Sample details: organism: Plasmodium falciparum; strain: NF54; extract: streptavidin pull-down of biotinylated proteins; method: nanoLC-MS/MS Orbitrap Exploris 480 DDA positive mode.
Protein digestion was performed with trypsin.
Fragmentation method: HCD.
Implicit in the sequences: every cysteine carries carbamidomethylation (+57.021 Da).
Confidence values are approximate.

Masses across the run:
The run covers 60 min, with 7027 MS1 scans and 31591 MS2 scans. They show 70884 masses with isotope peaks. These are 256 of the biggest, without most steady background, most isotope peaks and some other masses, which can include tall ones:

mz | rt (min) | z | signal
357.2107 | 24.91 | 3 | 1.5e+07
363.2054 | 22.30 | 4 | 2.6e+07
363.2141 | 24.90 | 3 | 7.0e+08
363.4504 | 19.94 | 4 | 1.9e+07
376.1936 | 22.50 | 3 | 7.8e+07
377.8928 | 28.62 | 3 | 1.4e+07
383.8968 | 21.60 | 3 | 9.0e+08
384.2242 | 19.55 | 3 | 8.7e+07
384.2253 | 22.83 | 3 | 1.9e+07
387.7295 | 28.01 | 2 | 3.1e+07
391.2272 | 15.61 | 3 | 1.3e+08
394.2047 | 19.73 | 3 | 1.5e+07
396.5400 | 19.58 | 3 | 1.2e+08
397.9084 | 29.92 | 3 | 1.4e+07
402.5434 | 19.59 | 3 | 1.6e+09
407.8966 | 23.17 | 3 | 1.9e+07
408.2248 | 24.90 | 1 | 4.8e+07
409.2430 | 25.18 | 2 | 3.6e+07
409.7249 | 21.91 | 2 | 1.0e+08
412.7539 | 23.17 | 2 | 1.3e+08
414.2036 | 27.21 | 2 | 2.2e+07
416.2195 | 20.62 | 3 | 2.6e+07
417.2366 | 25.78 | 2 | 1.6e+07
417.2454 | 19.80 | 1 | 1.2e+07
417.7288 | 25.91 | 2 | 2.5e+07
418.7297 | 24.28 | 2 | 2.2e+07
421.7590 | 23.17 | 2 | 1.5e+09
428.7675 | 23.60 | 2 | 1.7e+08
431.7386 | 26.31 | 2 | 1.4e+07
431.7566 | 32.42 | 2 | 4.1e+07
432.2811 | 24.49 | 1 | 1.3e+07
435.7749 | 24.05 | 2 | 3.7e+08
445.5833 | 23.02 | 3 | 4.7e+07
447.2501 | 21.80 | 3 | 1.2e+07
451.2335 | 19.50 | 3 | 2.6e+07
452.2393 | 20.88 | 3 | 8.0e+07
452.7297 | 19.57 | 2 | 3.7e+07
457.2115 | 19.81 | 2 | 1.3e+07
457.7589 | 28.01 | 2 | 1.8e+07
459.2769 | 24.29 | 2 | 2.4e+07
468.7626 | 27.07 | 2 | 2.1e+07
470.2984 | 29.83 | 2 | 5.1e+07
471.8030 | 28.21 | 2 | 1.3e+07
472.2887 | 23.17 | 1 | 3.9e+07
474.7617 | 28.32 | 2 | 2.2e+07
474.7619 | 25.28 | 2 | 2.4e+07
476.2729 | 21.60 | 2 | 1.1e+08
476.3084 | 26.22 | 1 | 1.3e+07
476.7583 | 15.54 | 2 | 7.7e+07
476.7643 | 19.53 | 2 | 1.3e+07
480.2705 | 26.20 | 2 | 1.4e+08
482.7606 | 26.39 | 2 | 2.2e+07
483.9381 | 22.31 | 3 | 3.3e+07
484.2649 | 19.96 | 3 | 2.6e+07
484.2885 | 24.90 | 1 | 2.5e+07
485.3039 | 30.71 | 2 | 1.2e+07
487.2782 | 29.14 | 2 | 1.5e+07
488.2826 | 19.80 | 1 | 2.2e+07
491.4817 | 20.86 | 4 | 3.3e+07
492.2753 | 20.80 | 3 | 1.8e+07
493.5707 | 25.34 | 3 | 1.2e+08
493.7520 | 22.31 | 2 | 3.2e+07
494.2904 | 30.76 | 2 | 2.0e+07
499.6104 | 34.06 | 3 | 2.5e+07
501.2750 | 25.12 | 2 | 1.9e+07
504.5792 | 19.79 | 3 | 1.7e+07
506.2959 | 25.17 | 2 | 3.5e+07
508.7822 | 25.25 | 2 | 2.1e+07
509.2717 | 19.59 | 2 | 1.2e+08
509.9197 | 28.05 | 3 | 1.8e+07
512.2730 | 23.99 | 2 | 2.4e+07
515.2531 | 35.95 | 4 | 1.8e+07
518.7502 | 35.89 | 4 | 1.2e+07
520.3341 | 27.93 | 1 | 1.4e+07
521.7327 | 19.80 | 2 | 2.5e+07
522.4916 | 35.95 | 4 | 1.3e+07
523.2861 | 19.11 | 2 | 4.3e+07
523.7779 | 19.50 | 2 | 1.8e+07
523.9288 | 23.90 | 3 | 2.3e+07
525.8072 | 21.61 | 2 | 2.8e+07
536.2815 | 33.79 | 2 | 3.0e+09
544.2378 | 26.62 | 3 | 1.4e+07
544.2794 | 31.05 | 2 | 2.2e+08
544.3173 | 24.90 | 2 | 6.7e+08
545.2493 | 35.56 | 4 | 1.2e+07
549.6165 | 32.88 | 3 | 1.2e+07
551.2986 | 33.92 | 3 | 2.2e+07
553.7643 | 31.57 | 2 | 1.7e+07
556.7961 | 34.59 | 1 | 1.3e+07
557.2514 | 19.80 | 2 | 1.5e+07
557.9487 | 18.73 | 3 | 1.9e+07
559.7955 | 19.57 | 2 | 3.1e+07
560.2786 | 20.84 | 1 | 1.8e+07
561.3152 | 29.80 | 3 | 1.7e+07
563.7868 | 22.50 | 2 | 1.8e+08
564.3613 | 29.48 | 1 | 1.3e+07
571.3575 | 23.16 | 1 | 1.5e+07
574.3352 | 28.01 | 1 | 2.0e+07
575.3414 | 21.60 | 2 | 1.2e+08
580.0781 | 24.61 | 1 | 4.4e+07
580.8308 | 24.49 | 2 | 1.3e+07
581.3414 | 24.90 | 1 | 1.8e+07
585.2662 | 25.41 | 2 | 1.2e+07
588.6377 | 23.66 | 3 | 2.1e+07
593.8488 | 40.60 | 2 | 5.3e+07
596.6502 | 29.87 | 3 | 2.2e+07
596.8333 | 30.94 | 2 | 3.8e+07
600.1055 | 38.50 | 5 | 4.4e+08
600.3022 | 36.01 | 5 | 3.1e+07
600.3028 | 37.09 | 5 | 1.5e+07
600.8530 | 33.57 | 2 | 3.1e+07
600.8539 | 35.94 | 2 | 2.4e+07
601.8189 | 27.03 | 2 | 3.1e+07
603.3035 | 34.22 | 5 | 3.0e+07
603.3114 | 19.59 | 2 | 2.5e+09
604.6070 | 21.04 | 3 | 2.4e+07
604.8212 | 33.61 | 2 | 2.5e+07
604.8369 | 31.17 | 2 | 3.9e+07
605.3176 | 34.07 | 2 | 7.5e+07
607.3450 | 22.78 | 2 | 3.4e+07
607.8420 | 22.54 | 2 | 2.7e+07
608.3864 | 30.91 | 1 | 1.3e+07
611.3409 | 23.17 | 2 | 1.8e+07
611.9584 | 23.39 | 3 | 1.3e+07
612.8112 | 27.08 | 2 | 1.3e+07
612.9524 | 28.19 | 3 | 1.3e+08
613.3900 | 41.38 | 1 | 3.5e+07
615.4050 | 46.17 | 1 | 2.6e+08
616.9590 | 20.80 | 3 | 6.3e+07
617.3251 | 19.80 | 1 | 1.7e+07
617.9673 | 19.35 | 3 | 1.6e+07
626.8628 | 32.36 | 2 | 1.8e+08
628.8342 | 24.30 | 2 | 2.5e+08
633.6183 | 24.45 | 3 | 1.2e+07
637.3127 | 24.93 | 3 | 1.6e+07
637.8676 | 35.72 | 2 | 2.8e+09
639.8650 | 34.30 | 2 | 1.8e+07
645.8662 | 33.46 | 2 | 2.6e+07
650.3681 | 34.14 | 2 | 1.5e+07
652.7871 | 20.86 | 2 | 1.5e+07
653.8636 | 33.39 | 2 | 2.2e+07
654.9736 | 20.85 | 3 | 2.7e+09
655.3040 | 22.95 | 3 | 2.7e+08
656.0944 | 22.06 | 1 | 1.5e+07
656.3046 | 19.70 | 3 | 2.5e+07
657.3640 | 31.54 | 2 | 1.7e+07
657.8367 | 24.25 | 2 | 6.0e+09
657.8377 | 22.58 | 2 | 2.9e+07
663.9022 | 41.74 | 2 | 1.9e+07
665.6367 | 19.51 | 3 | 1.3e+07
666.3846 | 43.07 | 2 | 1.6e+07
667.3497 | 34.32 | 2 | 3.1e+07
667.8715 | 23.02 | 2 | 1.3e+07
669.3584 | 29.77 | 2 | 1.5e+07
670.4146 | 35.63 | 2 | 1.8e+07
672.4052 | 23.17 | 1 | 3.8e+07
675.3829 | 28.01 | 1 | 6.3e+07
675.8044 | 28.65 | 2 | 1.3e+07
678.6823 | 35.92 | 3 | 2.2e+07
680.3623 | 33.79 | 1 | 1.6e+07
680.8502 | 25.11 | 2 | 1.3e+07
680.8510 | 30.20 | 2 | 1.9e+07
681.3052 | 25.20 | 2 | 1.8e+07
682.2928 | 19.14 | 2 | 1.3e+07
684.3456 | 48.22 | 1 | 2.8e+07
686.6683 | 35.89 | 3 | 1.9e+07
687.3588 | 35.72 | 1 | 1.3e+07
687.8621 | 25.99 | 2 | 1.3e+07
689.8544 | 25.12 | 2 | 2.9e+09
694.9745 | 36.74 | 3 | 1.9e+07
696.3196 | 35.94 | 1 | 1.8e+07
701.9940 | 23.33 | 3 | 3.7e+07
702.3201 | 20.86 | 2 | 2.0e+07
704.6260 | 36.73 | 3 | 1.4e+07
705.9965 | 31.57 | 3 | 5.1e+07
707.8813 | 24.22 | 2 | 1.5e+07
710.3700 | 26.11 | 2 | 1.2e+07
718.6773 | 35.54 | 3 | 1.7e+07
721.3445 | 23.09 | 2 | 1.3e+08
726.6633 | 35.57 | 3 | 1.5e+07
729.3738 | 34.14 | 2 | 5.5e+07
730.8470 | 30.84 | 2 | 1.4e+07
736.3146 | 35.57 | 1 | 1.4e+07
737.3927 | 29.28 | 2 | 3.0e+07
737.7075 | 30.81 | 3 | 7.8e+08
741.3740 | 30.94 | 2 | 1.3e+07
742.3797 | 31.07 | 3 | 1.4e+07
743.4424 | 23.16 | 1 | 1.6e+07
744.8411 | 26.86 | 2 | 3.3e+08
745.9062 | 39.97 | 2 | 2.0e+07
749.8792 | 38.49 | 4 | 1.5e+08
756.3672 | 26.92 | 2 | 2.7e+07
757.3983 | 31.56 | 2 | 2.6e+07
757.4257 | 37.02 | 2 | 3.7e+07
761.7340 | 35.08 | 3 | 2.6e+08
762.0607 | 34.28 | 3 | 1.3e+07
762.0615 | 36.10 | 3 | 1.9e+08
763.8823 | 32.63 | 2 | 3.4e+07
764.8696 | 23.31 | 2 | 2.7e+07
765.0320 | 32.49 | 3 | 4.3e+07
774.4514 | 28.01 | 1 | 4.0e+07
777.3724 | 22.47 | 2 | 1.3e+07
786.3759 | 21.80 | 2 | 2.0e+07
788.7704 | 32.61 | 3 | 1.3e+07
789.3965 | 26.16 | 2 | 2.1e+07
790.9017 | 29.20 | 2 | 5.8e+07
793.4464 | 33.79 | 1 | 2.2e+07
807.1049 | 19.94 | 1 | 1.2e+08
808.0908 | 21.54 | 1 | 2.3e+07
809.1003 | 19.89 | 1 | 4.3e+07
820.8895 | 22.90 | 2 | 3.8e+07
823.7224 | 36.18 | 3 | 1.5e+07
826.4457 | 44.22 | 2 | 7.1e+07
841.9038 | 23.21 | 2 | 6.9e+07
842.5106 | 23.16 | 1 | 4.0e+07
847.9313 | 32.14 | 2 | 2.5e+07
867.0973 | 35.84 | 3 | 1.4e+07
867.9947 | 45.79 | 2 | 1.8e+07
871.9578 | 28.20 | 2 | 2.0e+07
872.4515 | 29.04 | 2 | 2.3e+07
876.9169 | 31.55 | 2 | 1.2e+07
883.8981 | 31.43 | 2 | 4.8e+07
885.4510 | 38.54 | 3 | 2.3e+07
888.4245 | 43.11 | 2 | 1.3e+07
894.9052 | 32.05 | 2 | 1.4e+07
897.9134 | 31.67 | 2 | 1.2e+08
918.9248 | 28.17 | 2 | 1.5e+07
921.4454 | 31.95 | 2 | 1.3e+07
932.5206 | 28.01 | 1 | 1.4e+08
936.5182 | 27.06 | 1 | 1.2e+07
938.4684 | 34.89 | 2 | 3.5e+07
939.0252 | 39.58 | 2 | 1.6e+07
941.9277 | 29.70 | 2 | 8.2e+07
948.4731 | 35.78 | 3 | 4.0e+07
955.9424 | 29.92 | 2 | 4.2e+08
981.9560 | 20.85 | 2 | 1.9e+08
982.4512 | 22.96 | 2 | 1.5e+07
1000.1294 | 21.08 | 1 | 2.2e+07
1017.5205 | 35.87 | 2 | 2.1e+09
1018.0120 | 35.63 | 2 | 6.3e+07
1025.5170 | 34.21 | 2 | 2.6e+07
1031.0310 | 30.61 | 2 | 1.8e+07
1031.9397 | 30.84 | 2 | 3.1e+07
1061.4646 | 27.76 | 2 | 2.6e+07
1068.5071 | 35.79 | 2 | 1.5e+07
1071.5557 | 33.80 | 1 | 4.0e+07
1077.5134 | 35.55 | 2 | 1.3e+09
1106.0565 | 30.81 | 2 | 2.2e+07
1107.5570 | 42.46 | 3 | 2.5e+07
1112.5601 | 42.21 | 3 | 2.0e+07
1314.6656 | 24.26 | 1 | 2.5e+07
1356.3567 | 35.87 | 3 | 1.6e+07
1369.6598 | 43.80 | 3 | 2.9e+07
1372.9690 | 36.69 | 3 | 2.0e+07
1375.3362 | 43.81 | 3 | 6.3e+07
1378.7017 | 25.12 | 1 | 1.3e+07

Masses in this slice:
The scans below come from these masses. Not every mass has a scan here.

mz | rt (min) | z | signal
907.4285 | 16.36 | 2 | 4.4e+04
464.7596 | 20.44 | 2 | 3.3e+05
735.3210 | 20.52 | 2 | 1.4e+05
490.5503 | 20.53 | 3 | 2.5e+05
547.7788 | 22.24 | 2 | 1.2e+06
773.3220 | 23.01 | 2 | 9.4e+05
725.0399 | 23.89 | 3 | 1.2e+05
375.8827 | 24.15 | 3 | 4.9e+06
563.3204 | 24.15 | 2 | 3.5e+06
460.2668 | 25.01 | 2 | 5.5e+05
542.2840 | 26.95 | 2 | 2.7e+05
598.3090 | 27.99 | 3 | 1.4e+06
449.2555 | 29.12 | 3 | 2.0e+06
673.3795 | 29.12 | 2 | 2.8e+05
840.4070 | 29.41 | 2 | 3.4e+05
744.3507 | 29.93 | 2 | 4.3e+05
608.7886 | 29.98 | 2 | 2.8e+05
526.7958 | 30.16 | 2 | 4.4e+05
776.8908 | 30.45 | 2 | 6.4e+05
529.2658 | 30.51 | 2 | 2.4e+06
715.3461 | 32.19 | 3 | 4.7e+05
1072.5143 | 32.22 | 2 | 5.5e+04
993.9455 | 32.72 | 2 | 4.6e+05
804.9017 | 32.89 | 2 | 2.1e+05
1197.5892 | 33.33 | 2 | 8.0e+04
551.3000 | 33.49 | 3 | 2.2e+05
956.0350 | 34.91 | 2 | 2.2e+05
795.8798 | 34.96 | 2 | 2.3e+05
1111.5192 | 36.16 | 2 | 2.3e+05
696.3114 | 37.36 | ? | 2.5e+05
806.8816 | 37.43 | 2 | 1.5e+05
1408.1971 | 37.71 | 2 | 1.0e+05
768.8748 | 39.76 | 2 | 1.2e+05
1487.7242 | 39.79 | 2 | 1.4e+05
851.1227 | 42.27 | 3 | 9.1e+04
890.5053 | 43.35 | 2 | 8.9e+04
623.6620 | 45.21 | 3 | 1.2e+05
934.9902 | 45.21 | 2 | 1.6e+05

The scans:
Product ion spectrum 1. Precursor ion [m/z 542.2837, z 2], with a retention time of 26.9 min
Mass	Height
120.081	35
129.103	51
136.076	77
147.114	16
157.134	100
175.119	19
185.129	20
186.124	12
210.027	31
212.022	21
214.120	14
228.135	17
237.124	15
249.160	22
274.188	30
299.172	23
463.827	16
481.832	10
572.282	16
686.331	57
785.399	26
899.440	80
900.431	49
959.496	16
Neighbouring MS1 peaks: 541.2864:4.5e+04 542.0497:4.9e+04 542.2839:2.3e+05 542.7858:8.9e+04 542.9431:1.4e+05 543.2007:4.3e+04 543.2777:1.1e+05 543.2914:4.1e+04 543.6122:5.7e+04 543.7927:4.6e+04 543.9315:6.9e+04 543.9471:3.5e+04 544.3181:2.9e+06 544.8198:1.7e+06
Suggested sequence: AINVNYFSR 99%
Labelled peaks:
imm F 120.081
imm Y 136.076
a2 157.134
y1 175.119
b2 185.129
internal NV-28 186.124
internal NV 214.120
internal IN 228.135
b3 299.172
y4 572.282
y5 686.331
y6 785.399
y7 899.440

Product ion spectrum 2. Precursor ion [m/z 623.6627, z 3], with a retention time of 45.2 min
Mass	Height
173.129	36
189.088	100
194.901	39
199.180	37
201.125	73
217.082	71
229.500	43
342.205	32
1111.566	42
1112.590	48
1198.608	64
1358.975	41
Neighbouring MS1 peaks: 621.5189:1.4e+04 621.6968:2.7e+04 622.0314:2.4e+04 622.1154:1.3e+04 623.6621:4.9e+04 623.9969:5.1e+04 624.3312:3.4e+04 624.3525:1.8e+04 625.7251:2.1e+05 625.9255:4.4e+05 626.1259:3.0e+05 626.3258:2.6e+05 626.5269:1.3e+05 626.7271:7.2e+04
Suggested sequence: DTILDISGLEQFFKDK 60%
Labelled peaks:
internal IS-28 173.129
a2 189.088
internal IS 201.125
b2 217.082
internal ILD 342.205
y9 1111.566
y10 1198.608

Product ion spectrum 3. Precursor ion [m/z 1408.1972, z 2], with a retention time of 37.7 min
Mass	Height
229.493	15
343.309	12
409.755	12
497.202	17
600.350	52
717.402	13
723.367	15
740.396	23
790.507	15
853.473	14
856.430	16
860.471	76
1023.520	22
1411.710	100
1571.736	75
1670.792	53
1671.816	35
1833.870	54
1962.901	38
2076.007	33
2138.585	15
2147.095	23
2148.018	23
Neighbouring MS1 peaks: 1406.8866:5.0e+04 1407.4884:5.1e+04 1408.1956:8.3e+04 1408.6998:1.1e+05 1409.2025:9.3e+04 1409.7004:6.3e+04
Suggested sequence: LLQEGQALEYVCPSGFYPYPVQTR 90%
Labelled peaks:
y5 600.350
b7-17 723.367
b7 740.396
b8 853.473
y7 860.471
y8 1023.520
y12 1411.710
y13 1571.736
y14 1670.792
y15 1833.870
y16 1962.901
y17 2076.007

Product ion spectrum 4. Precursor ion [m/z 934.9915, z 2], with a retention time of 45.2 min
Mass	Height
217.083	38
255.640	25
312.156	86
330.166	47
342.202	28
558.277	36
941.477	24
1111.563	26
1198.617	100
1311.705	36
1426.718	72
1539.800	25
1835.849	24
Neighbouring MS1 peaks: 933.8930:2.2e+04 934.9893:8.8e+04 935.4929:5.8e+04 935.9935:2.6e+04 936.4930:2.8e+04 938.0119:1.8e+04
Suggested sequence: DTILDISGLEQFFKDK 90%
Labelled peaks:
b2 217.083
b3-18 312.156
b3 330.166
internal ILD 342.202
b5 558.277
y7 941.477
y9 1111.563
y10 1198.617
y11 1311.705
y12 1426.718
y13 1539.800

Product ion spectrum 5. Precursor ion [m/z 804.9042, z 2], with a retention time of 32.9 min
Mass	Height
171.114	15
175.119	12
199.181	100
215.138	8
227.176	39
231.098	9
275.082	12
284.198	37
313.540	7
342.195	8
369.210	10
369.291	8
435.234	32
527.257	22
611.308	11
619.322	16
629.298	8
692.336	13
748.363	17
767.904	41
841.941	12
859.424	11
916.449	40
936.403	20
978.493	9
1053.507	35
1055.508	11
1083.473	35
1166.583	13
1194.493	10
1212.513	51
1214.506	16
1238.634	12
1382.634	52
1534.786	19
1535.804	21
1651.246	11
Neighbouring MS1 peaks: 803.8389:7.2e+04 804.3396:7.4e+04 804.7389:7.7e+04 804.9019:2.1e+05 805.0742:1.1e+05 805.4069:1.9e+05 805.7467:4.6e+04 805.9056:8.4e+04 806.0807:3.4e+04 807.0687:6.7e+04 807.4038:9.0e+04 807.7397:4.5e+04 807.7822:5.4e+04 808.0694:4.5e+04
Suggested sequence: LIGIEFEDQEPYR 99%
Labelled peaks:
internal IG 171.114
y1 175.119
a2 199.181
b2 227.176
b3 284.198
y3 435.234
y5 692.336
y12(2+) 748.363
y7 936.403
y8 1083.473
y9-18 1194.493
y9 1212.513
y11 1382.634

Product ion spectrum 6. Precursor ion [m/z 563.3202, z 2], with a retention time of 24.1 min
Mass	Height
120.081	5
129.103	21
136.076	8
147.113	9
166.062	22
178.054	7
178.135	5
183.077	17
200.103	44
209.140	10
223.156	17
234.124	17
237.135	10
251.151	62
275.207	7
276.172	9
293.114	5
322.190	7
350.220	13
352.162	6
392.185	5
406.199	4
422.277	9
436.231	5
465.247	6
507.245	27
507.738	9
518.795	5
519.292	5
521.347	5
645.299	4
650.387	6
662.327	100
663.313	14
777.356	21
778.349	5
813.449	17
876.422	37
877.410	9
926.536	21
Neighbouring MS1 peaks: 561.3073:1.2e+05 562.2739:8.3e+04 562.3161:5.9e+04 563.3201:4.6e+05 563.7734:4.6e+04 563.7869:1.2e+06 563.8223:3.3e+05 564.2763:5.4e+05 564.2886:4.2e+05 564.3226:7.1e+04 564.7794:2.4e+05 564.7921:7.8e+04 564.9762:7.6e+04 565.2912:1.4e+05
Suggested sequence: AQIYEVFKK 99%
Labelled peaks:
imm F 120.081
y1-18 129.103
imm Y 136.076
y1 147.113
b2-17 183.077
b2 200.103
y2 275.207
internal YEV 392.185
internal IYE 406.199
y3 422.277
y8-18(2+) 518.795
y8-17(2+) 519.292
y4 521.347
y5 650.387
y6 813.449
y7 926.536
Probably mixed in: LHVDPENFR (2+, m/z 563.79): b2 251.151, y2 322.190, b3 350.220, y3 436.231, b4 465.247, y5 662.327, y6 777.356, y7 876.422

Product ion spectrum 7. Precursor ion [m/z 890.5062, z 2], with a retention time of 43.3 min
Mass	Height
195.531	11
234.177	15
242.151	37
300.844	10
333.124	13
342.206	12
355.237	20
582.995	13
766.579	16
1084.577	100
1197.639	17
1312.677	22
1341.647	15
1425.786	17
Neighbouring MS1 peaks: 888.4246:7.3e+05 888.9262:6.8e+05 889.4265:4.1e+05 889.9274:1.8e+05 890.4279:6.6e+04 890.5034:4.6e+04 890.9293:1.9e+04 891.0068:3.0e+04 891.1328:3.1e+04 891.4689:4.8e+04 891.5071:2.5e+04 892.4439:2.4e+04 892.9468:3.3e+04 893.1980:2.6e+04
Suggested sequence: IQLLDLPGIIQGASEGR 90%
Labelled peaks:
b2 242.151
internal LLD 342.206
b3 355.237
y11 1084.577
y12 1197.639
y13 1312.677
y14 1425.786

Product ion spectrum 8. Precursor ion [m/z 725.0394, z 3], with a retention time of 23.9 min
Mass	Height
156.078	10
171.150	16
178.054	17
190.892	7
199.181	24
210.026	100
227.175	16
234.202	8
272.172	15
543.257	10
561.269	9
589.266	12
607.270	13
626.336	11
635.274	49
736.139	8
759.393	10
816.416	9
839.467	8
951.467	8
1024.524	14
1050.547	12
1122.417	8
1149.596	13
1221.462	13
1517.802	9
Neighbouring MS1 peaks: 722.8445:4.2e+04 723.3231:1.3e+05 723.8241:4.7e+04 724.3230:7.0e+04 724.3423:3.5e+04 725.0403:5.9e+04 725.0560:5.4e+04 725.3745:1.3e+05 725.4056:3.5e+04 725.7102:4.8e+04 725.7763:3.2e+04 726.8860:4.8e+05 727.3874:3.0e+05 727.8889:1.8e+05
Suggested sequence: LISNNNPDGVVVANDSNFKR 90%
Labelled peaks:
a2 199.181
b2 227.175
y14(2+) 759.393
y15(2+) 816.416
y8 951.467
b10 1024.524
y9 1050.547
y10 1149.596

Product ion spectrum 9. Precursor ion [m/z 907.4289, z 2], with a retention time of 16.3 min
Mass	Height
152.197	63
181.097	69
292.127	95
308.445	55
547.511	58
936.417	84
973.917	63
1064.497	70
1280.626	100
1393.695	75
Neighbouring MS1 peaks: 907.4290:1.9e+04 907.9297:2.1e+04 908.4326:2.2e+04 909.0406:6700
Suggested sequence: YQEITDKSNTVDDASK 60%
Labelled peaks:
b2 292.127
y9 936.417
y13 1393.695

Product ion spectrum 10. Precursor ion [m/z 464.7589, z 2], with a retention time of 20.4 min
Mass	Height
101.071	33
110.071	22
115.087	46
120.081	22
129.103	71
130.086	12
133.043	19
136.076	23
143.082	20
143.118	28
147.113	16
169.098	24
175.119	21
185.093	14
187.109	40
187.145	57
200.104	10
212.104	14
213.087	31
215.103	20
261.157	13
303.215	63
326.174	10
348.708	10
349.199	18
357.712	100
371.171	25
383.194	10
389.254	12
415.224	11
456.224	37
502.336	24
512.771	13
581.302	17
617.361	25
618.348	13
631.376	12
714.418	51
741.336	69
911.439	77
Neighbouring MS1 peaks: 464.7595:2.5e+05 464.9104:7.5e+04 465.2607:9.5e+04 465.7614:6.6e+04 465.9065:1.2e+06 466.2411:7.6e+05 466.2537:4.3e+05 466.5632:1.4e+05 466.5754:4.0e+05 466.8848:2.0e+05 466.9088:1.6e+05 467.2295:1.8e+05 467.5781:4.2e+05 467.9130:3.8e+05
Suggested sequence: VDPDIKNK 99%
Labelled peaks:
y1-18 129.103
y1-17 130.086
y1 147.113
a2 187.109
b2 215.103
y2 261.157
b6-17(2+) 326.174
y6-18(2+) 348.708
y6-17(2+) 349.199
y6(2+) 357.712
b7-17(2+) 383.194
y3 389.254
y7(2+) 415.224
y4 502.336
y5 617.361
y6 714.418

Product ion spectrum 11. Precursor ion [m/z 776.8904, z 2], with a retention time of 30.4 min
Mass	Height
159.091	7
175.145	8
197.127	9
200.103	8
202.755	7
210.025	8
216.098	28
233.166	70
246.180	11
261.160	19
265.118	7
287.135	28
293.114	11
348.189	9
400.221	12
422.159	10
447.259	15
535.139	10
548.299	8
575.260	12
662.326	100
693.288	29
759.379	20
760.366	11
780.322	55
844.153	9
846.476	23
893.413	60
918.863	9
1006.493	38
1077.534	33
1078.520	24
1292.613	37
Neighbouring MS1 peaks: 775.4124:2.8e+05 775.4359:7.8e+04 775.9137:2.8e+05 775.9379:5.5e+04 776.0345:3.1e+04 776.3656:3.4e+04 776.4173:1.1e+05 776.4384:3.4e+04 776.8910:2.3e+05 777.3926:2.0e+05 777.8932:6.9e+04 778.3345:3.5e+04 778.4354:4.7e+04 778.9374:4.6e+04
Suggested sequence: FISQALLSGCDDVK 99%
Labelled peaks:
internal QA 200.103
internal SQ 216.098
a2 233.166
y2 246.180
b2 261.160
internal SQA 287.135
b3 348.189
internal ISQA 400.221
y6 693.288
y7 780.322
y8 893.413
y9 1006.493
b10 1077.534
y12 1292.613

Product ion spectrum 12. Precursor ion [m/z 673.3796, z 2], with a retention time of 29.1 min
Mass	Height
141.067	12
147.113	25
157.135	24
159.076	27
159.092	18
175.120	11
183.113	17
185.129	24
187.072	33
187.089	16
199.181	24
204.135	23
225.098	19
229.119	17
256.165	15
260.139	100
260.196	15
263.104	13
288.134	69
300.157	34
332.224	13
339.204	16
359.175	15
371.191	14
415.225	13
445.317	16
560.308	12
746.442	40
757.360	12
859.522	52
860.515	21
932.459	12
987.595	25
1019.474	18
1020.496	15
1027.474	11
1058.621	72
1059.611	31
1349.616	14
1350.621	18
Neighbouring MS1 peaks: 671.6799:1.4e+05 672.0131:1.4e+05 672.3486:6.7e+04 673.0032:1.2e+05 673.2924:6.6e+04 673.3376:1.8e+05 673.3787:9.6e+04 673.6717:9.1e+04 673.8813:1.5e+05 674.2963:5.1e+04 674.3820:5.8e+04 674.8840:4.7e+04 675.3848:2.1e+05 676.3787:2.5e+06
Suggested sequence: TWAQLATELKGK 99%
Labelled peaks:
y1 147.113
internal LA-28 157.135
imm W 159.092
internal LA 185.129
y2 204.135
a2 260.139
b2 288.134
y3 332.224
b3 359.175
y4 445.317
y7 746.442
y8 859.522
y9 987.595
y10 1058.621

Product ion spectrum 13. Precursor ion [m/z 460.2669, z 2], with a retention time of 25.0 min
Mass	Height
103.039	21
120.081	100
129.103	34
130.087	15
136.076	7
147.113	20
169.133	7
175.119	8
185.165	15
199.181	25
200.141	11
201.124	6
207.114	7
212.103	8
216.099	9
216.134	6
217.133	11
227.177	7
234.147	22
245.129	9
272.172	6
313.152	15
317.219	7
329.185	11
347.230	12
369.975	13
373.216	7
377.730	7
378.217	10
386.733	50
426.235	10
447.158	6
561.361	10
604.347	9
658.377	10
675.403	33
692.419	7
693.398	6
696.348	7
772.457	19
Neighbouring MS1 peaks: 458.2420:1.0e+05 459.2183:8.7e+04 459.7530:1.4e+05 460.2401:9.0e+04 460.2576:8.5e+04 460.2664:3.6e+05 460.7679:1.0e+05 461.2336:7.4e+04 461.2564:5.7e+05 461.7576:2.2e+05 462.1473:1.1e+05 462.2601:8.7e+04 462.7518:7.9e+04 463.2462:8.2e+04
Suggested sequence: FPNTIISK 99%
Labelled peaks:
imm F 120.081
y1-18 129.103
y1-17 130.087
y1 147.113
internal II-28 199.181
internal IS 201.124
internal PN 212.103
internal NT 216.099
y2-18 216.134
a2 217.133
internal II 227.177
y2 234.147
b2 245.129
internal PNT 313.152
internal NTI 329.185
y3 347.230
y7-18(2+) 377.730
y7-17(2+) 378.217
y7(2+) 386.733
internal PNTI 426.235
y5 561.361
y6-17 658.377
y6 675.403
y7 772.457

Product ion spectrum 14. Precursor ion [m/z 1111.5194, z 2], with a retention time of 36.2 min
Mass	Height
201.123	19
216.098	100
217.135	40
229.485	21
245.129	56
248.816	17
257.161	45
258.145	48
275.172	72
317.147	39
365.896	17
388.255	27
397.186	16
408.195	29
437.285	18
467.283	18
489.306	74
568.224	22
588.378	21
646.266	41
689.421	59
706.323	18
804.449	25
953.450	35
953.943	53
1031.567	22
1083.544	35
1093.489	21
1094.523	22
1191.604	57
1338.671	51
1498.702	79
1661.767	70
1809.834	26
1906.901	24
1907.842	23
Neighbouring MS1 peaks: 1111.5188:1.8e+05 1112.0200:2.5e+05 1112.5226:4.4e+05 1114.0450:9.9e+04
Suggested sequence: TNTPFYCFCNLDTVTIQK 99%
Labelled peaks:
internal TV 201.123
b2 216.098
internal PF-28 217.135
internal PF 245.129
y2-18 257.161
y2-17 258.145
y2 275.172
b3 317.147
y3 388.255
internal PFY 408.195
y4 489.306
internal PFYC 568.224
y5 588.378
y6 689.421
b6-18 706.323
y7 804.449
y15(2+) 953.450
y15(2+) isotope 953.943
y9 1031.567
y10 1191.604
y11 1338.671
y12 1498.702
y13 1661.767

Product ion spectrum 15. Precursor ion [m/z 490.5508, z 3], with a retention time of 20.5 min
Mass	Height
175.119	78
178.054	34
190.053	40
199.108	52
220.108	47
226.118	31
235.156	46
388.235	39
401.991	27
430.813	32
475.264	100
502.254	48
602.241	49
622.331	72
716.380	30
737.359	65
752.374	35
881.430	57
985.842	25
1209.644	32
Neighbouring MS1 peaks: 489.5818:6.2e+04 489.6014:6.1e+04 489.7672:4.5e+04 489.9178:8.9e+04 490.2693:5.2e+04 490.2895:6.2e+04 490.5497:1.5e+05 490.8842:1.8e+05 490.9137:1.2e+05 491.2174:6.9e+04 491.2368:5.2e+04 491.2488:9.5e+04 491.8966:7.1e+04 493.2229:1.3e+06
Suggested sequence: NKEDDMDFSNVR 99%
Labelled peaks:
y1 175.119
b2-17 226.118
y3 388.235
y4 475.264
b5 602.241
y5 622.331
y6 737.359

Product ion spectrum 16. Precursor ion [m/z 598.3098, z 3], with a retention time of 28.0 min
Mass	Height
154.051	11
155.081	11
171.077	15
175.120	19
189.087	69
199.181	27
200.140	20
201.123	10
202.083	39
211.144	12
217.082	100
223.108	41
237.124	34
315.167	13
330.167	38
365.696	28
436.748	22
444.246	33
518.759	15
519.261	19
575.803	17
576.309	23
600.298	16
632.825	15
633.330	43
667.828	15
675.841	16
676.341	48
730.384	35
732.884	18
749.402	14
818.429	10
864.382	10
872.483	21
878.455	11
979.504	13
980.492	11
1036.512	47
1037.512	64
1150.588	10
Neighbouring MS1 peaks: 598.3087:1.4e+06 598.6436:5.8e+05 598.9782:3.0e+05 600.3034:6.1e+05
Suggested sequence: SELISNIGTETDKMVR 99%
Labelled peaks:
y1 175.120
a2 189.087
b2 217.082
internal ISN 315.167
b3 330.167
y9(2+) 518.759
y9(2+) isotope 519.261
y12(2+) 675.841
y6 749.402
y7 878.455
y8 979.504
y9 1036.512

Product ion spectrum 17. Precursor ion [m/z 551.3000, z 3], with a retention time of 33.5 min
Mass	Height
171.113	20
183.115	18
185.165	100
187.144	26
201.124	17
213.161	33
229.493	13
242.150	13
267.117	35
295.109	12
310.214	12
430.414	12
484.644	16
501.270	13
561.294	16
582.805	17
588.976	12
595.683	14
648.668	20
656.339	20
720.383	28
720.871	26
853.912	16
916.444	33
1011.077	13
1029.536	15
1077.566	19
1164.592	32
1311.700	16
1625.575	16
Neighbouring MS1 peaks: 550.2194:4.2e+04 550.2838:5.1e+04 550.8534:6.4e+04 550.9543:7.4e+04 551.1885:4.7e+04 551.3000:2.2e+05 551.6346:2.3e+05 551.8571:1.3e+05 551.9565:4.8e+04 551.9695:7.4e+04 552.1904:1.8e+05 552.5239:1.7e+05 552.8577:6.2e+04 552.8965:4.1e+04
Suggested sequence: no peptide assigned

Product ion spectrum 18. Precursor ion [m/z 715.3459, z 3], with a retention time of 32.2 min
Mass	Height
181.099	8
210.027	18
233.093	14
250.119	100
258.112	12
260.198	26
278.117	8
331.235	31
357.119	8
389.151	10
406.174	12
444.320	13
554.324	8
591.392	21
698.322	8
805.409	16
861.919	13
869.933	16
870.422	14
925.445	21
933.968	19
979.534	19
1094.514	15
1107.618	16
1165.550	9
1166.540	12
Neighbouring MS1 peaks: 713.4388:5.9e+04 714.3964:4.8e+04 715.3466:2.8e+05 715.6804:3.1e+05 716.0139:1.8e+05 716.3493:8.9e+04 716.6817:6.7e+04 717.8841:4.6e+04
Suggested sequence: NYQENMEQKDCIFLALK 99%
Labelled peaks:
a2 250.119
internal QE 258.112
y2 260.198
b2 278.117
y3 331.235
b3-17 389.151
b3 406.174
y4 444.320
y9(2+) 554.324
y5 591.392
y13(2+) 805.409
y14(2+) 869.933
y15-17(2+) 925.445
y15(2+) 933.968
y8 979.534
y9 1107.618

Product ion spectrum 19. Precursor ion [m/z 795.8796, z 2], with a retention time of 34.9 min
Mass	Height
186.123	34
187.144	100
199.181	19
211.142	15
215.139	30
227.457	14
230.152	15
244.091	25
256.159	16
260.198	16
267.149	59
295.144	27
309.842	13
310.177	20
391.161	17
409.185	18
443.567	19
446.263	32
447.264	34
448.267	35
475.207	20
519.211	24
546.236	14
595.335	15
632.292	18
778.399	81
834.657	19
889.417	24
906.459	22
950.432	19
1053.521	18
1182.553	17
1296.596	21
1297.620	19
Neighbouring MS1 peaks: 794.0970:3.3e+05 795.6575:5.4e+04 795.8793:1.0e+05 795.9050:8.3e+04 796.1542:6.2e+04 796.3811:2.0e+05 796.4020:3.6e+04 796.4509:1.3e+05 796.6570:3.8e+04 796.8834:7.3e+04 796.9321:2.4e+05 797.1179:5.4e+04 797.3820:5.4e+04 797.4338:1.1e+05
Suggested sequence: FFNEFQPEEYIK 99%
Labelled peaks:
y2 260.198
a2 267.149
b2 295.144
internal FNE 391.161
b3 409.185
internal PEEY 519.211
internal PEEYI 632.292
y6 778.399
y7-17 889.417
y7 906.459
y8 1053.521
y9 1182.553
y10 1296.596

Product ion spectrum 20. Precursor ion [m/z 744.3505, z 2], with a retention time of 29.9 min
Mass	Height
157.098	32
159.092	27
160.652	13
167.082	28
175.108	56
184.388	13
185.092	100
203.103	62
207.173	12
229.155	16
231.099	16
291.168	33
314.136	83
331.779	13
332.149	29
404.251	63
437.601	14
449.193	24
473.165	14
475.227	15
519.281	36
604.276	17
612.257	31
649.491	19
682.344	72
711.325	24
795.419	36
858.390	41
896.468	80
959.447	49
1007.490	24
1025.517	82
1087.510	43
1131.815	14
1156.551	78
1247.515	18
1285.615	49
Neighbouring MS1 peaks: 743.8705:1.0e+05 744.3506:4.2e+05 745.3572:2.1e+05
Suggested sequence: TTEMETLYDLGSK 99%
Labelled peaks:
a2 175.108
b2-18 185.092
b2 203.103
internal TE 231.099
y3 291.168
b3-18 314.136
b3 332.149
y4 404.251
internal METL 475.227
y5 519.281
y6 682.344
y7 795.419
y8 896.468
y9-18 1007.490
y9 1025.517
y10 1156.551
y11 1285.615

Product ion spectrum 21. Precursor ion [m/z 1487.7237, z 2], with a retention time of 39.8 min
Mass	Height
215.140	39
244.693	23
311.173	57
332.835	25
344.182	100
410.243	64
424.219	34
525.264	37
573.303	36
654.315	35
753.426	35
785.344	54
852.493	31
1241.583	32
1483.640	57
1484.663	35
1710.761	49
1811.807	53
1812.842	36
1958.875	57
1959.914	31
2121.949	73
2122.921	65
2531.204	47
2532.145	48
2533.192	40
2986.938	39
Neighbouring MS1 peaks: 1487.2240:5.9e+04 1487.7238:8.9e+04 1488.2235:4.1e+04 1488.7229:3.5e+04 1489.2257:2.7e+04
Suggested sequence: TLEVPVNVYFTNINENNNIMETYNK picked at isotope +1 99%
Labelled peaks:
b2 215.140
internal PVN 311.173
b3 344.182
y3 424.219
y4 525.264
internal PVNVY 573.303
y5 654.315
b7 753.426
y6 785.344
b8 852.493
y12 1483.640
y14 1710.761
y15 1811.807
y16 1958.875
y17 2121.949
y21 2531.204
b22-17 2533.192

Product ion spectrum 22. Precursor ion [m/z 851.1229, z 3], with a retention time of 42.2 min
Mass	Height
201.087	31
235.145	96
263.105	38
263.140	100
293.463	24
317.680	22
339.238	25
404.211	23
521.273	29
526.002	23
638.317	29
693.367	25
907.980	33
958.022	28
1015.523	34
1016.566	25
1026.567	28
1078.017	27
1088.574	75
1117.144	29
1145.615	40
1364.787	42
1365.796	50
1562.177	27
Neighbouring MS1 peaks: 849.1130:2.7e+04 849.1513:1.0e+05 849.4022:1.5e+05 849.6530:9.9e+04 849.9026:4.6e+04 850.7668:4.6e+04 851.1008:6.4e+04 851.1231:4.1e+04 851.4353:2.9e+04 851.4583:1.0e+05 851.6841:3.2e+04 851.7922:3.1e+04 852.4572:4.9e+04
Suggested sequence: VYLFDVYTGEPLKIIEENGPVR 90%
Labelled peaks:
a2 235.145
internal FD 263.105
b2 263.140
internal PLK 339.238
b5 638.317
y16(2+) 907.980
y9 1026.567
y19(2+) 1088.574
y12 1364.787
y12 isotope 1365.796

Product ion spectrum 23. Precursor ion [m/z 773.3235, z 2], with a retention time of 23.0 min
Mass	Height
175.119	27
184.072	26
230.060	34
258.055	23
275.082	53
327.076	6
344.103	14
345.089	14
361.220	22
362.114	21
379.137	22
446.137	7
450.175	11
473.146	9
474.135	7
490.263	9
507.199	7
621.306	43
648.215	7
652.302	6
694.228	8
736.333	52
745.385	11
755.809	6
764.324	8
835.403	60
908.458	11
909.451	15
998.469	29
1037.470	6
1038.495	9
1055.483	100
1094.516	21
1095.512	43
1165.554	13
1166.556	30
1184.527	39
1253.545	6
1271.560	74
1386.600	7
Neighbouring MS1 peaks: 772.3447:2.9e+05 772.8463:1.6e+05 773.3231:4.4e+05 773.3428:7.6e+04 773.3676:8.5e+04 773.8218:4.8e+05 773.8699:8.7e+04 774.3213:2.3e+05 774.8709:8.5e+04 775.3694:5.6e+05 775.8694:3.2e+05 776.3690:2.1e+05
Suggested sequence: CNSEGYVDMESVR 99%
Labelled peaks:
y1 175.119
b2-17 258.055
b2 275.082
b3-18 344.103
b3-17 345.089
y3 361.220
b3 362.114
b4-18 473.146
b4-17 474.135
y4 490.263
y5 621.306
y6 736.333
precursor-18(2+) 764.324
y7 835.403
y8 998.469
y9-18 1037.470
y9 1055.483
y10 1184.527
y11-18 1253.545
y11 1271.560

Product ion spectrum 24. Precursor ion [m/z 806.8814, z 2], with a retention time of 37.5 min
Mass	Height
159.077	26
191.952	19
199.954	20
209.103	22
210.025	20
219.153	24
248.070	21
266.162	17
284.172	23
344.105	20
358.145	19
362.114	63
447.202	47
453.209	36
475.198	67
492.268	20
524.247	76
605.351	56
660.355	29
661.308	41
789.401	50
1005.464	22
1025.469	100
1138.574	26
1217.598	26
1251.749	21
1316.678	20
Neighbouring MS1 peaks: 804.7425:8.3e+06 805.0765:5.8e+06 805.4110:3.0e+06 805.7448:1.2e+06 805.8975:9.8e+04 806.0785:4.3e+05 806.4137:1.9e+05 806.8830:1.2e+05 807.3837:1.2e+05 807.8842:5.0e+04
Suggested sequence: CSNIIPEMTMAAFK 90%
Labelled peaks:
b2 248.070
b3-18 344.105
internal PEM 358.145
b3 362.114
a4 447.202
b4 475.198
y9 1025.469
y10 1138.574

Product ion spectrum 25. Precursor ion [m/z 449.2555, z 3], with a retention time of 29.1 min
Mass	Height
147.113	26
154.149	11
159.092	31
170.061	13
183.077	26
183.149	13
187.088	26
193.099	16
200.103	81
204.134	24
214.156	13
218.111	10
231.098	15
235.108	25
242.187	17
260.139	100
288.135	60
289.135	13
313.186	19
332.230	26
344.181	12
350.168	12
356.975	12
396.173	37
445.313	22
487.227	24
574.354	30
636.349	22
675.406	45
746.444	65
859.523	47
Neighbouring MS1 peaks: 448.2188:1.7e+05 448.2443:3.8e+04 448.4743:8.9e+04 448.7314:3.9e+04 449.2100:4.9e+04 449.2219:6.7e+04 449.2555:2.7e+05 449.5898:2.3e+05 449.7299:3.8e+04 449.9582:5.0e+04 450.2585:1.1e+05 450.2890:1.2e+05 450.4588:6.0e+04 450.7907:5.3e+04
The same neutral mass as scan 12, at another charge and at about the same time. The peaks in common include scan 12's b2, y1, y2, y3, y4, y7 and y8.
Suggested sequence: TWAQLATELKGK 99%
Labelled peaks:
y1 147.113
imm W 159.092
internal AQ 200.103
y2 204.134
internal TE 231.098
internal LK 242.187
a2 260.139
b2 288.135
internal AQL 313.186
y3 332.230
internal TEL 344.181
y4 445.313
b4 487.227
y5 574.354
y6 675.406
y7 746.444
y8 859.523

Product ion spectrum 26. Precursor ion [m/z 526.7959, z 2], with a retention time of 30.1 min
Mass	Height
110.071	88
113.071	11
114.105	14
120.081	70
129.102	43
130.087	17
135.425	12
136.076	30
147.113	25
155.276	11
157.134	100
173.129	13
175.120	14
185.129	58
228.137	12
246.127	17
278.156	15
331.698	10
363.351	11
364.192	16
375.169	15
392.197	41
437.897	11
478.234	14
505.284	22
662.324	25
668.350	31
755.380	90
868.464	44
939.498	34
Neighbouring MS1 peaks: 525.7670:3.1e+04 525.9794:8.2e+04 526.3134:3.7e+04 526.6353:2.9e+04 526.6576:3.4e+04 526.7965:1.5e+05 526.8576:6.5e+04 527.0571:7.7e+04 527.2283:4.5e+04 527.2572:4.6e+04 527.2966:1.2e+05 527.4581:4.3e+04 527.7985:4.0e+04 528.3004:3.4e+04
Suggested sequence: LAISYINMK 99%
Labelled peaks:
y1-18 129.102
y1-17 130.087
imm Y 136.076
y1 147.113
a2 157.134
b2 185.129
internal IN 228.137
y2 278.156
y3-17 375.169
y3 392.197
internal SYIN 478.234
y4 505.284
y5 668.350
y6 755.380
y7 868.464
y8 939.498

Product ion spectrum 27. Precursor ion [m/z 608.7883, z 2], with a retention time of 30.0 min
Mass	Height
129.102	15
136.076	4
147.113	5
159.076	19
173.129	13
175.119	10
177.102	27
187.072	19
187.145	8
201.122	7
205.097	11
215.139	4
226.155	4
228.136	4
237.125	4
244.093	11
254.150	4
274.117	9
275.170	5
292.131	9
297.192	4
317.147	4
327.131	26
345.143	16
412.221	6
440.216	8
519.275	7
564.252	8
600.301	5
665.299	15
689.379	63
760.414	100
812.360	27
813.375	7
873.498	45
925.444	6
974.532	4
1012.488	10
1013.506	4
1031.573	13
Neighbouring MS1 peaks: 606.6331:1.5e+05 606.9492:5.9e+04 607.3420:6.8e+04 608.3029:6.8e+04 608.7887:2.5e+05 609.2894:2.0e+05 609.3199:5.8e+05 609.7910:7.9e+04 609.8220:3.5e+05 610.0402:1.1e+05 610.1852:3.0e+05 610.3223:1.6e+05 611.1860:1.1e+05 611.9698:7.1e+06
Suggested sequence: GFSIFTCEQK 99%
Labelled peaks:
y1-18 129.102
y1 147.113
a2 177.102
b2 205.097
b3-18 274.117
y2 275.170
b3 292.131
y4 564.252
y5 665.299
y6 812.360
b7 813.375
y7 925.444
y8 1012.488

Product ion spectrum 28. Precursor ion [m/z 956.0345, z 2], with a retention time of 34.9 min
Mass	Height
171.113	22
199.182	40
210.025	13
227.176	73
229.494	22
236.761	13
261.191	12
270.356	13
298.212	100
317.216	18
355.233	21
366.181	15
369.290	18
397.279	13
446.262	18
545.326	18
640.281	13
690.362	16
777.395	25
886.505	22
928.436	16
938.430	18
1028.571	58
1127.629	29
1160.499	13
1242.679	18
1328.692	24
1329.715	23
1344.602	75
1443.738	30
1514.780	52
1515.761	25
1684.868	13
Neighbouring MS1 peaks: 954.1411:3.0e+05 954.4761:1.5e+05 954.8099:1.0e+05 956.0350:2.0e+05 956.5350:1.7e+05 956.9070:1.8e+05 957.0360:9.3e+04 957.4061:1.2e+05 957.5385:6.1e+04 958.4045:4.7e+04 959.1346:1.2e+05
Suggested sequence: ILAVADSNVAANNLVEGLK 99%
Labelled peaks:
internal AV 171.113
a2 199.182
b2 227.176
b3 298.212
y3 317.216
internal LAVA 355.233
b4 397.279
y4 446.262
y5 545.326
y8 886.505
y10 1028.571
y11 1127.629
y13 1328.692
y14 1443.738
y15 1514.780
y17 1684.868

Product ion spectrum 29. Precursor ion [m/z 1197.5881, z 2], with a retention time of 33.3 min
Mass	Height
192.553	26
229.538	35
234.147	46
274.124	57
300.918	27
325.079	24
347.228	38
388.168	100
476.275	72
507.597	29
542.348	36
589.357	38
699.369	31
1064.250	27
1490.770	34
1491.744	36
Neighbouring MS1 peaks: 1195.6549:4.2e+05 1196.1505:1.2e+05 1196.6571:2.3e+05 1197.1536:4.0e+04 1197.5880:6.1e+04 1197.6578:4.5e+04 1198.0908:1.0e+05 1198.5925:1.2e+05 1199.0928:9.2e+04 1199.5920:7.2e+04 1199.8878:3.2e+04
Suggested sequence: LCNIQQFTNQDDSQLLEISK 90%
Labelled peaks:
y2 234.147
b2 274.124
y3 347.228
b3 388.168
y4 476.275
y5 589.357

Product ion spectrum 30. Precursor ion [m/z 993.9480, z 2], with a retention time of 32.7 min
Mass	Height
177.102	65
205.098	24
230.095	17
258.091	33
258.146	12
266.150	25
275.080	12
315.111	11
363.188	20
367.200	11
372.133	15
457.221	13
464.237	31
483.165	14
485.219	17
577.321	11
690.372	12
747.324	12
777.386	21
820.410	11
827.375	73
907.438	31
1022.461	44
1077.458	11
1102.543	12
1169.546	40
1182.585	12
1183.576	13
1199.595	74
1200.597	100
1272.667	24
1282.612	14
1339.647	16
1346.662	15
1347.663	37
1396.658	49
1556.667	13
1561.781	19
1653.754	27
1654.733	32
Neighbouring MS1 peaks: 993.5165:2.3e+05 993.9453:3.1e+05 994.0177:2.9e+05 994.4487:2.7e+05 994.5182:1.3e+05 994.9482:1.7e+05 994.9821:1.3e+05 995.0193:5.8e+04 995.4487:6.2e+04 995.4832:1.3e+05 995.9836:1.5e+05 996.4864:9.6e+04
Suggested sequence: GFEPCGGLFDSNELTSEK 99%
Labelled peaks:
a2 177.102
b2 205.098
internal PC-28 230.095
internal PC 258.091
y2-18 258.146
internal CGG 275.080
internal PCG 315.111
y3 363.188
internal PCGG 372.133
y4 464.237
internal PCGGL 485.219
y5 577.321
y7 820.410
y15(2+) 827.375
y8 907.438
y9 1022.461
y10 1169.546
y11 1282.612
y12 1339.647
y13 1396.658
y14 1556.667
y15 1653.754

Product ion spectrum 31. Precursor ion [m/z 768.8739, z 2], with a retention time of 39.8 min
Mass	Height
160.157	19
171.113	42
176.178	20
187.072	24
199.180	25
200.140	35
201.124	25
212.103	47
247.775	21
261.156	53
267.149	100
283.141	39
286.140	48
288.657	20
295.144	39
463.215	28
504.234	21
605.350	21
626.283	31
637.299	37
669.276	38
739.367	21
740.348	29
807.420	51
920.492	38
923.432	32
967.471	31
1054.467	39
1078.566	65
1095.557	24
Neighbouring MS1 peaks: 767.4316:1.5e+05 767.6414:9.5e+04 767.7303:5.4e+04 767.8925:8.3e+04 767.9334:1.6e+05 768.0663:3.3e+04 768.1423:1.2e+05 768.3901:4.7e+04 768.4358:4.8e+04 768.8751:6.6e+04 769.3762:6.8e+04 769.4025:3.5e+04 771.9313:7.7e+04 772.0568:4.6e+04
Suggested sequence: FFFQDLIYSN(+0.98)NK 95%
Labelled peaks:
y2 261.156
a2 267.149
b2 295.144
y4 463.215
y5 626.283
y6 739.367
y8 967.471

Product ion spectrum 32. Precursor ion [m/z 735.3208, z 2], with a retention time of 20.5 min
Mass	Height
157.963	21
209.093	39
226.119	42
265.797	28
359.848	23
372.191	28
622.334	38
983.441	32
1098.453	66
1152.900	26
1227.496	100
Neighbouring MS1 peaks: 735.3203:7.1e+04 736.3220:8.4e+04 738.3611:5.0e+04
Suggested sequence: NKEDDMDFSNVR 90%
Labelled peaks:
b2-17 226.119
b3 372.191
y5 622.334
y8 983.441
y9 1098.453
y10 1227.496

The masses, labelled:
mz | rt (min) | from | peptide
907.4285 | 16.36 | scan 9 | YQEITDKSNTVDDASK (uncertain)
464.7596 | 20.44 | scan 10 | VDPDIKNK
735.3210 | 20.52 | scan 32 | NKEDDMDFSNVR
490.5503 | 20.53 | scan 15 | NKEDDMDFSNVR
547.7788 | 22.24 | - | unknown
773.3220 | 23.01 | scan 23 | CNSEGYVDMESVR
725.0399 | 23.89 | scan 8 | LISNNNPDGVVVANDSNFKR
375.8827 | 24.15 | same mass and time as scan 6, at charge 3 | AQIYEVFKK
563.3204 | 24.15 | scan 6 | AQIYEVFKK
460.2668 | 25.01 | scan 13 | FPNTIISK
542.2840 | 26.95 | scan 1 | AINVNYFSR
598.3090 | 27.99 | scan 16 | SELISNIGTETDKMVR
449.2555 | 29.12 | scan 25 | TWAQLATELKGK
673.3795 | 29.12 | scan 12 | TWAQLATELKGK
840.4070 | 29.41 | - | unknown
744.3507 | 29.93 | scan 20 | TTEMETLYDLGSK
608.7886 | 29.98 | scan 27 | GFSIFTCEQK
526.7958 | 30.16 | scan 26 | LAISYINMK
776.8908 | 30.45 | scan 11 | FISQALLSGCDDVK
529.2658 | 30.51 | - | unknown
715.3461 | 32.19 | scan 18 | NYQENMEQKDCIFLALK
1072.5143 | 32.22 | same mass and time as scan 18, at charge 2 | NYQENMEQKDCIFLALK
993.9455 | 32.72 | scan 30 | GFEPCGGLFDSNELTSEK
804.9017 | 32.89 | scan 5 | LIGIEFEDQEPYR
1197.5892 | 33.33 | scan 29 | LCNIQQFTNQDDSQLLEISK
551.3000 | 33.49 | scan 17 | unknown
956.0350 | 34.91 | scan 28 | ILAVADSNVAANNLVEGLK
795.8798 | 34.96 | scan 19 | FFNEFQPEEYIK
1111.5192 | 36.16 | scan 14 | TNTPFYCFCNLDTVTIQK
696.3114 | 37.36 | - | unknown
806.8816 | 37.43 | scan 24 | CSNIIPEMTMAAFK
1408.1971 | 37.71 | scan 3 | LLQEGQALEYVCPSGFYPYPVQTR
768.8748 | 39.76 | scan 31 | FFFQDLIYSN(+0.98)NK
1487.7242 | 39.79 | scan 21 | TLEVPVNVYFTNINENNNIMETYNK picked at isotope +1
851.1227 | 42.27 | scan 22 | VYLFDVYTGEPLKIIEENGPVR
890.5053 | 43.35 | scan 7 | IQLLDLPGIIQGASEGR
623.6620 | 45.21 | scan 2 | DTILDISGLEQFFKDK (uncertain)
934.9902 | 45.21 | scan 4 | DTILDISGLEQFFKDK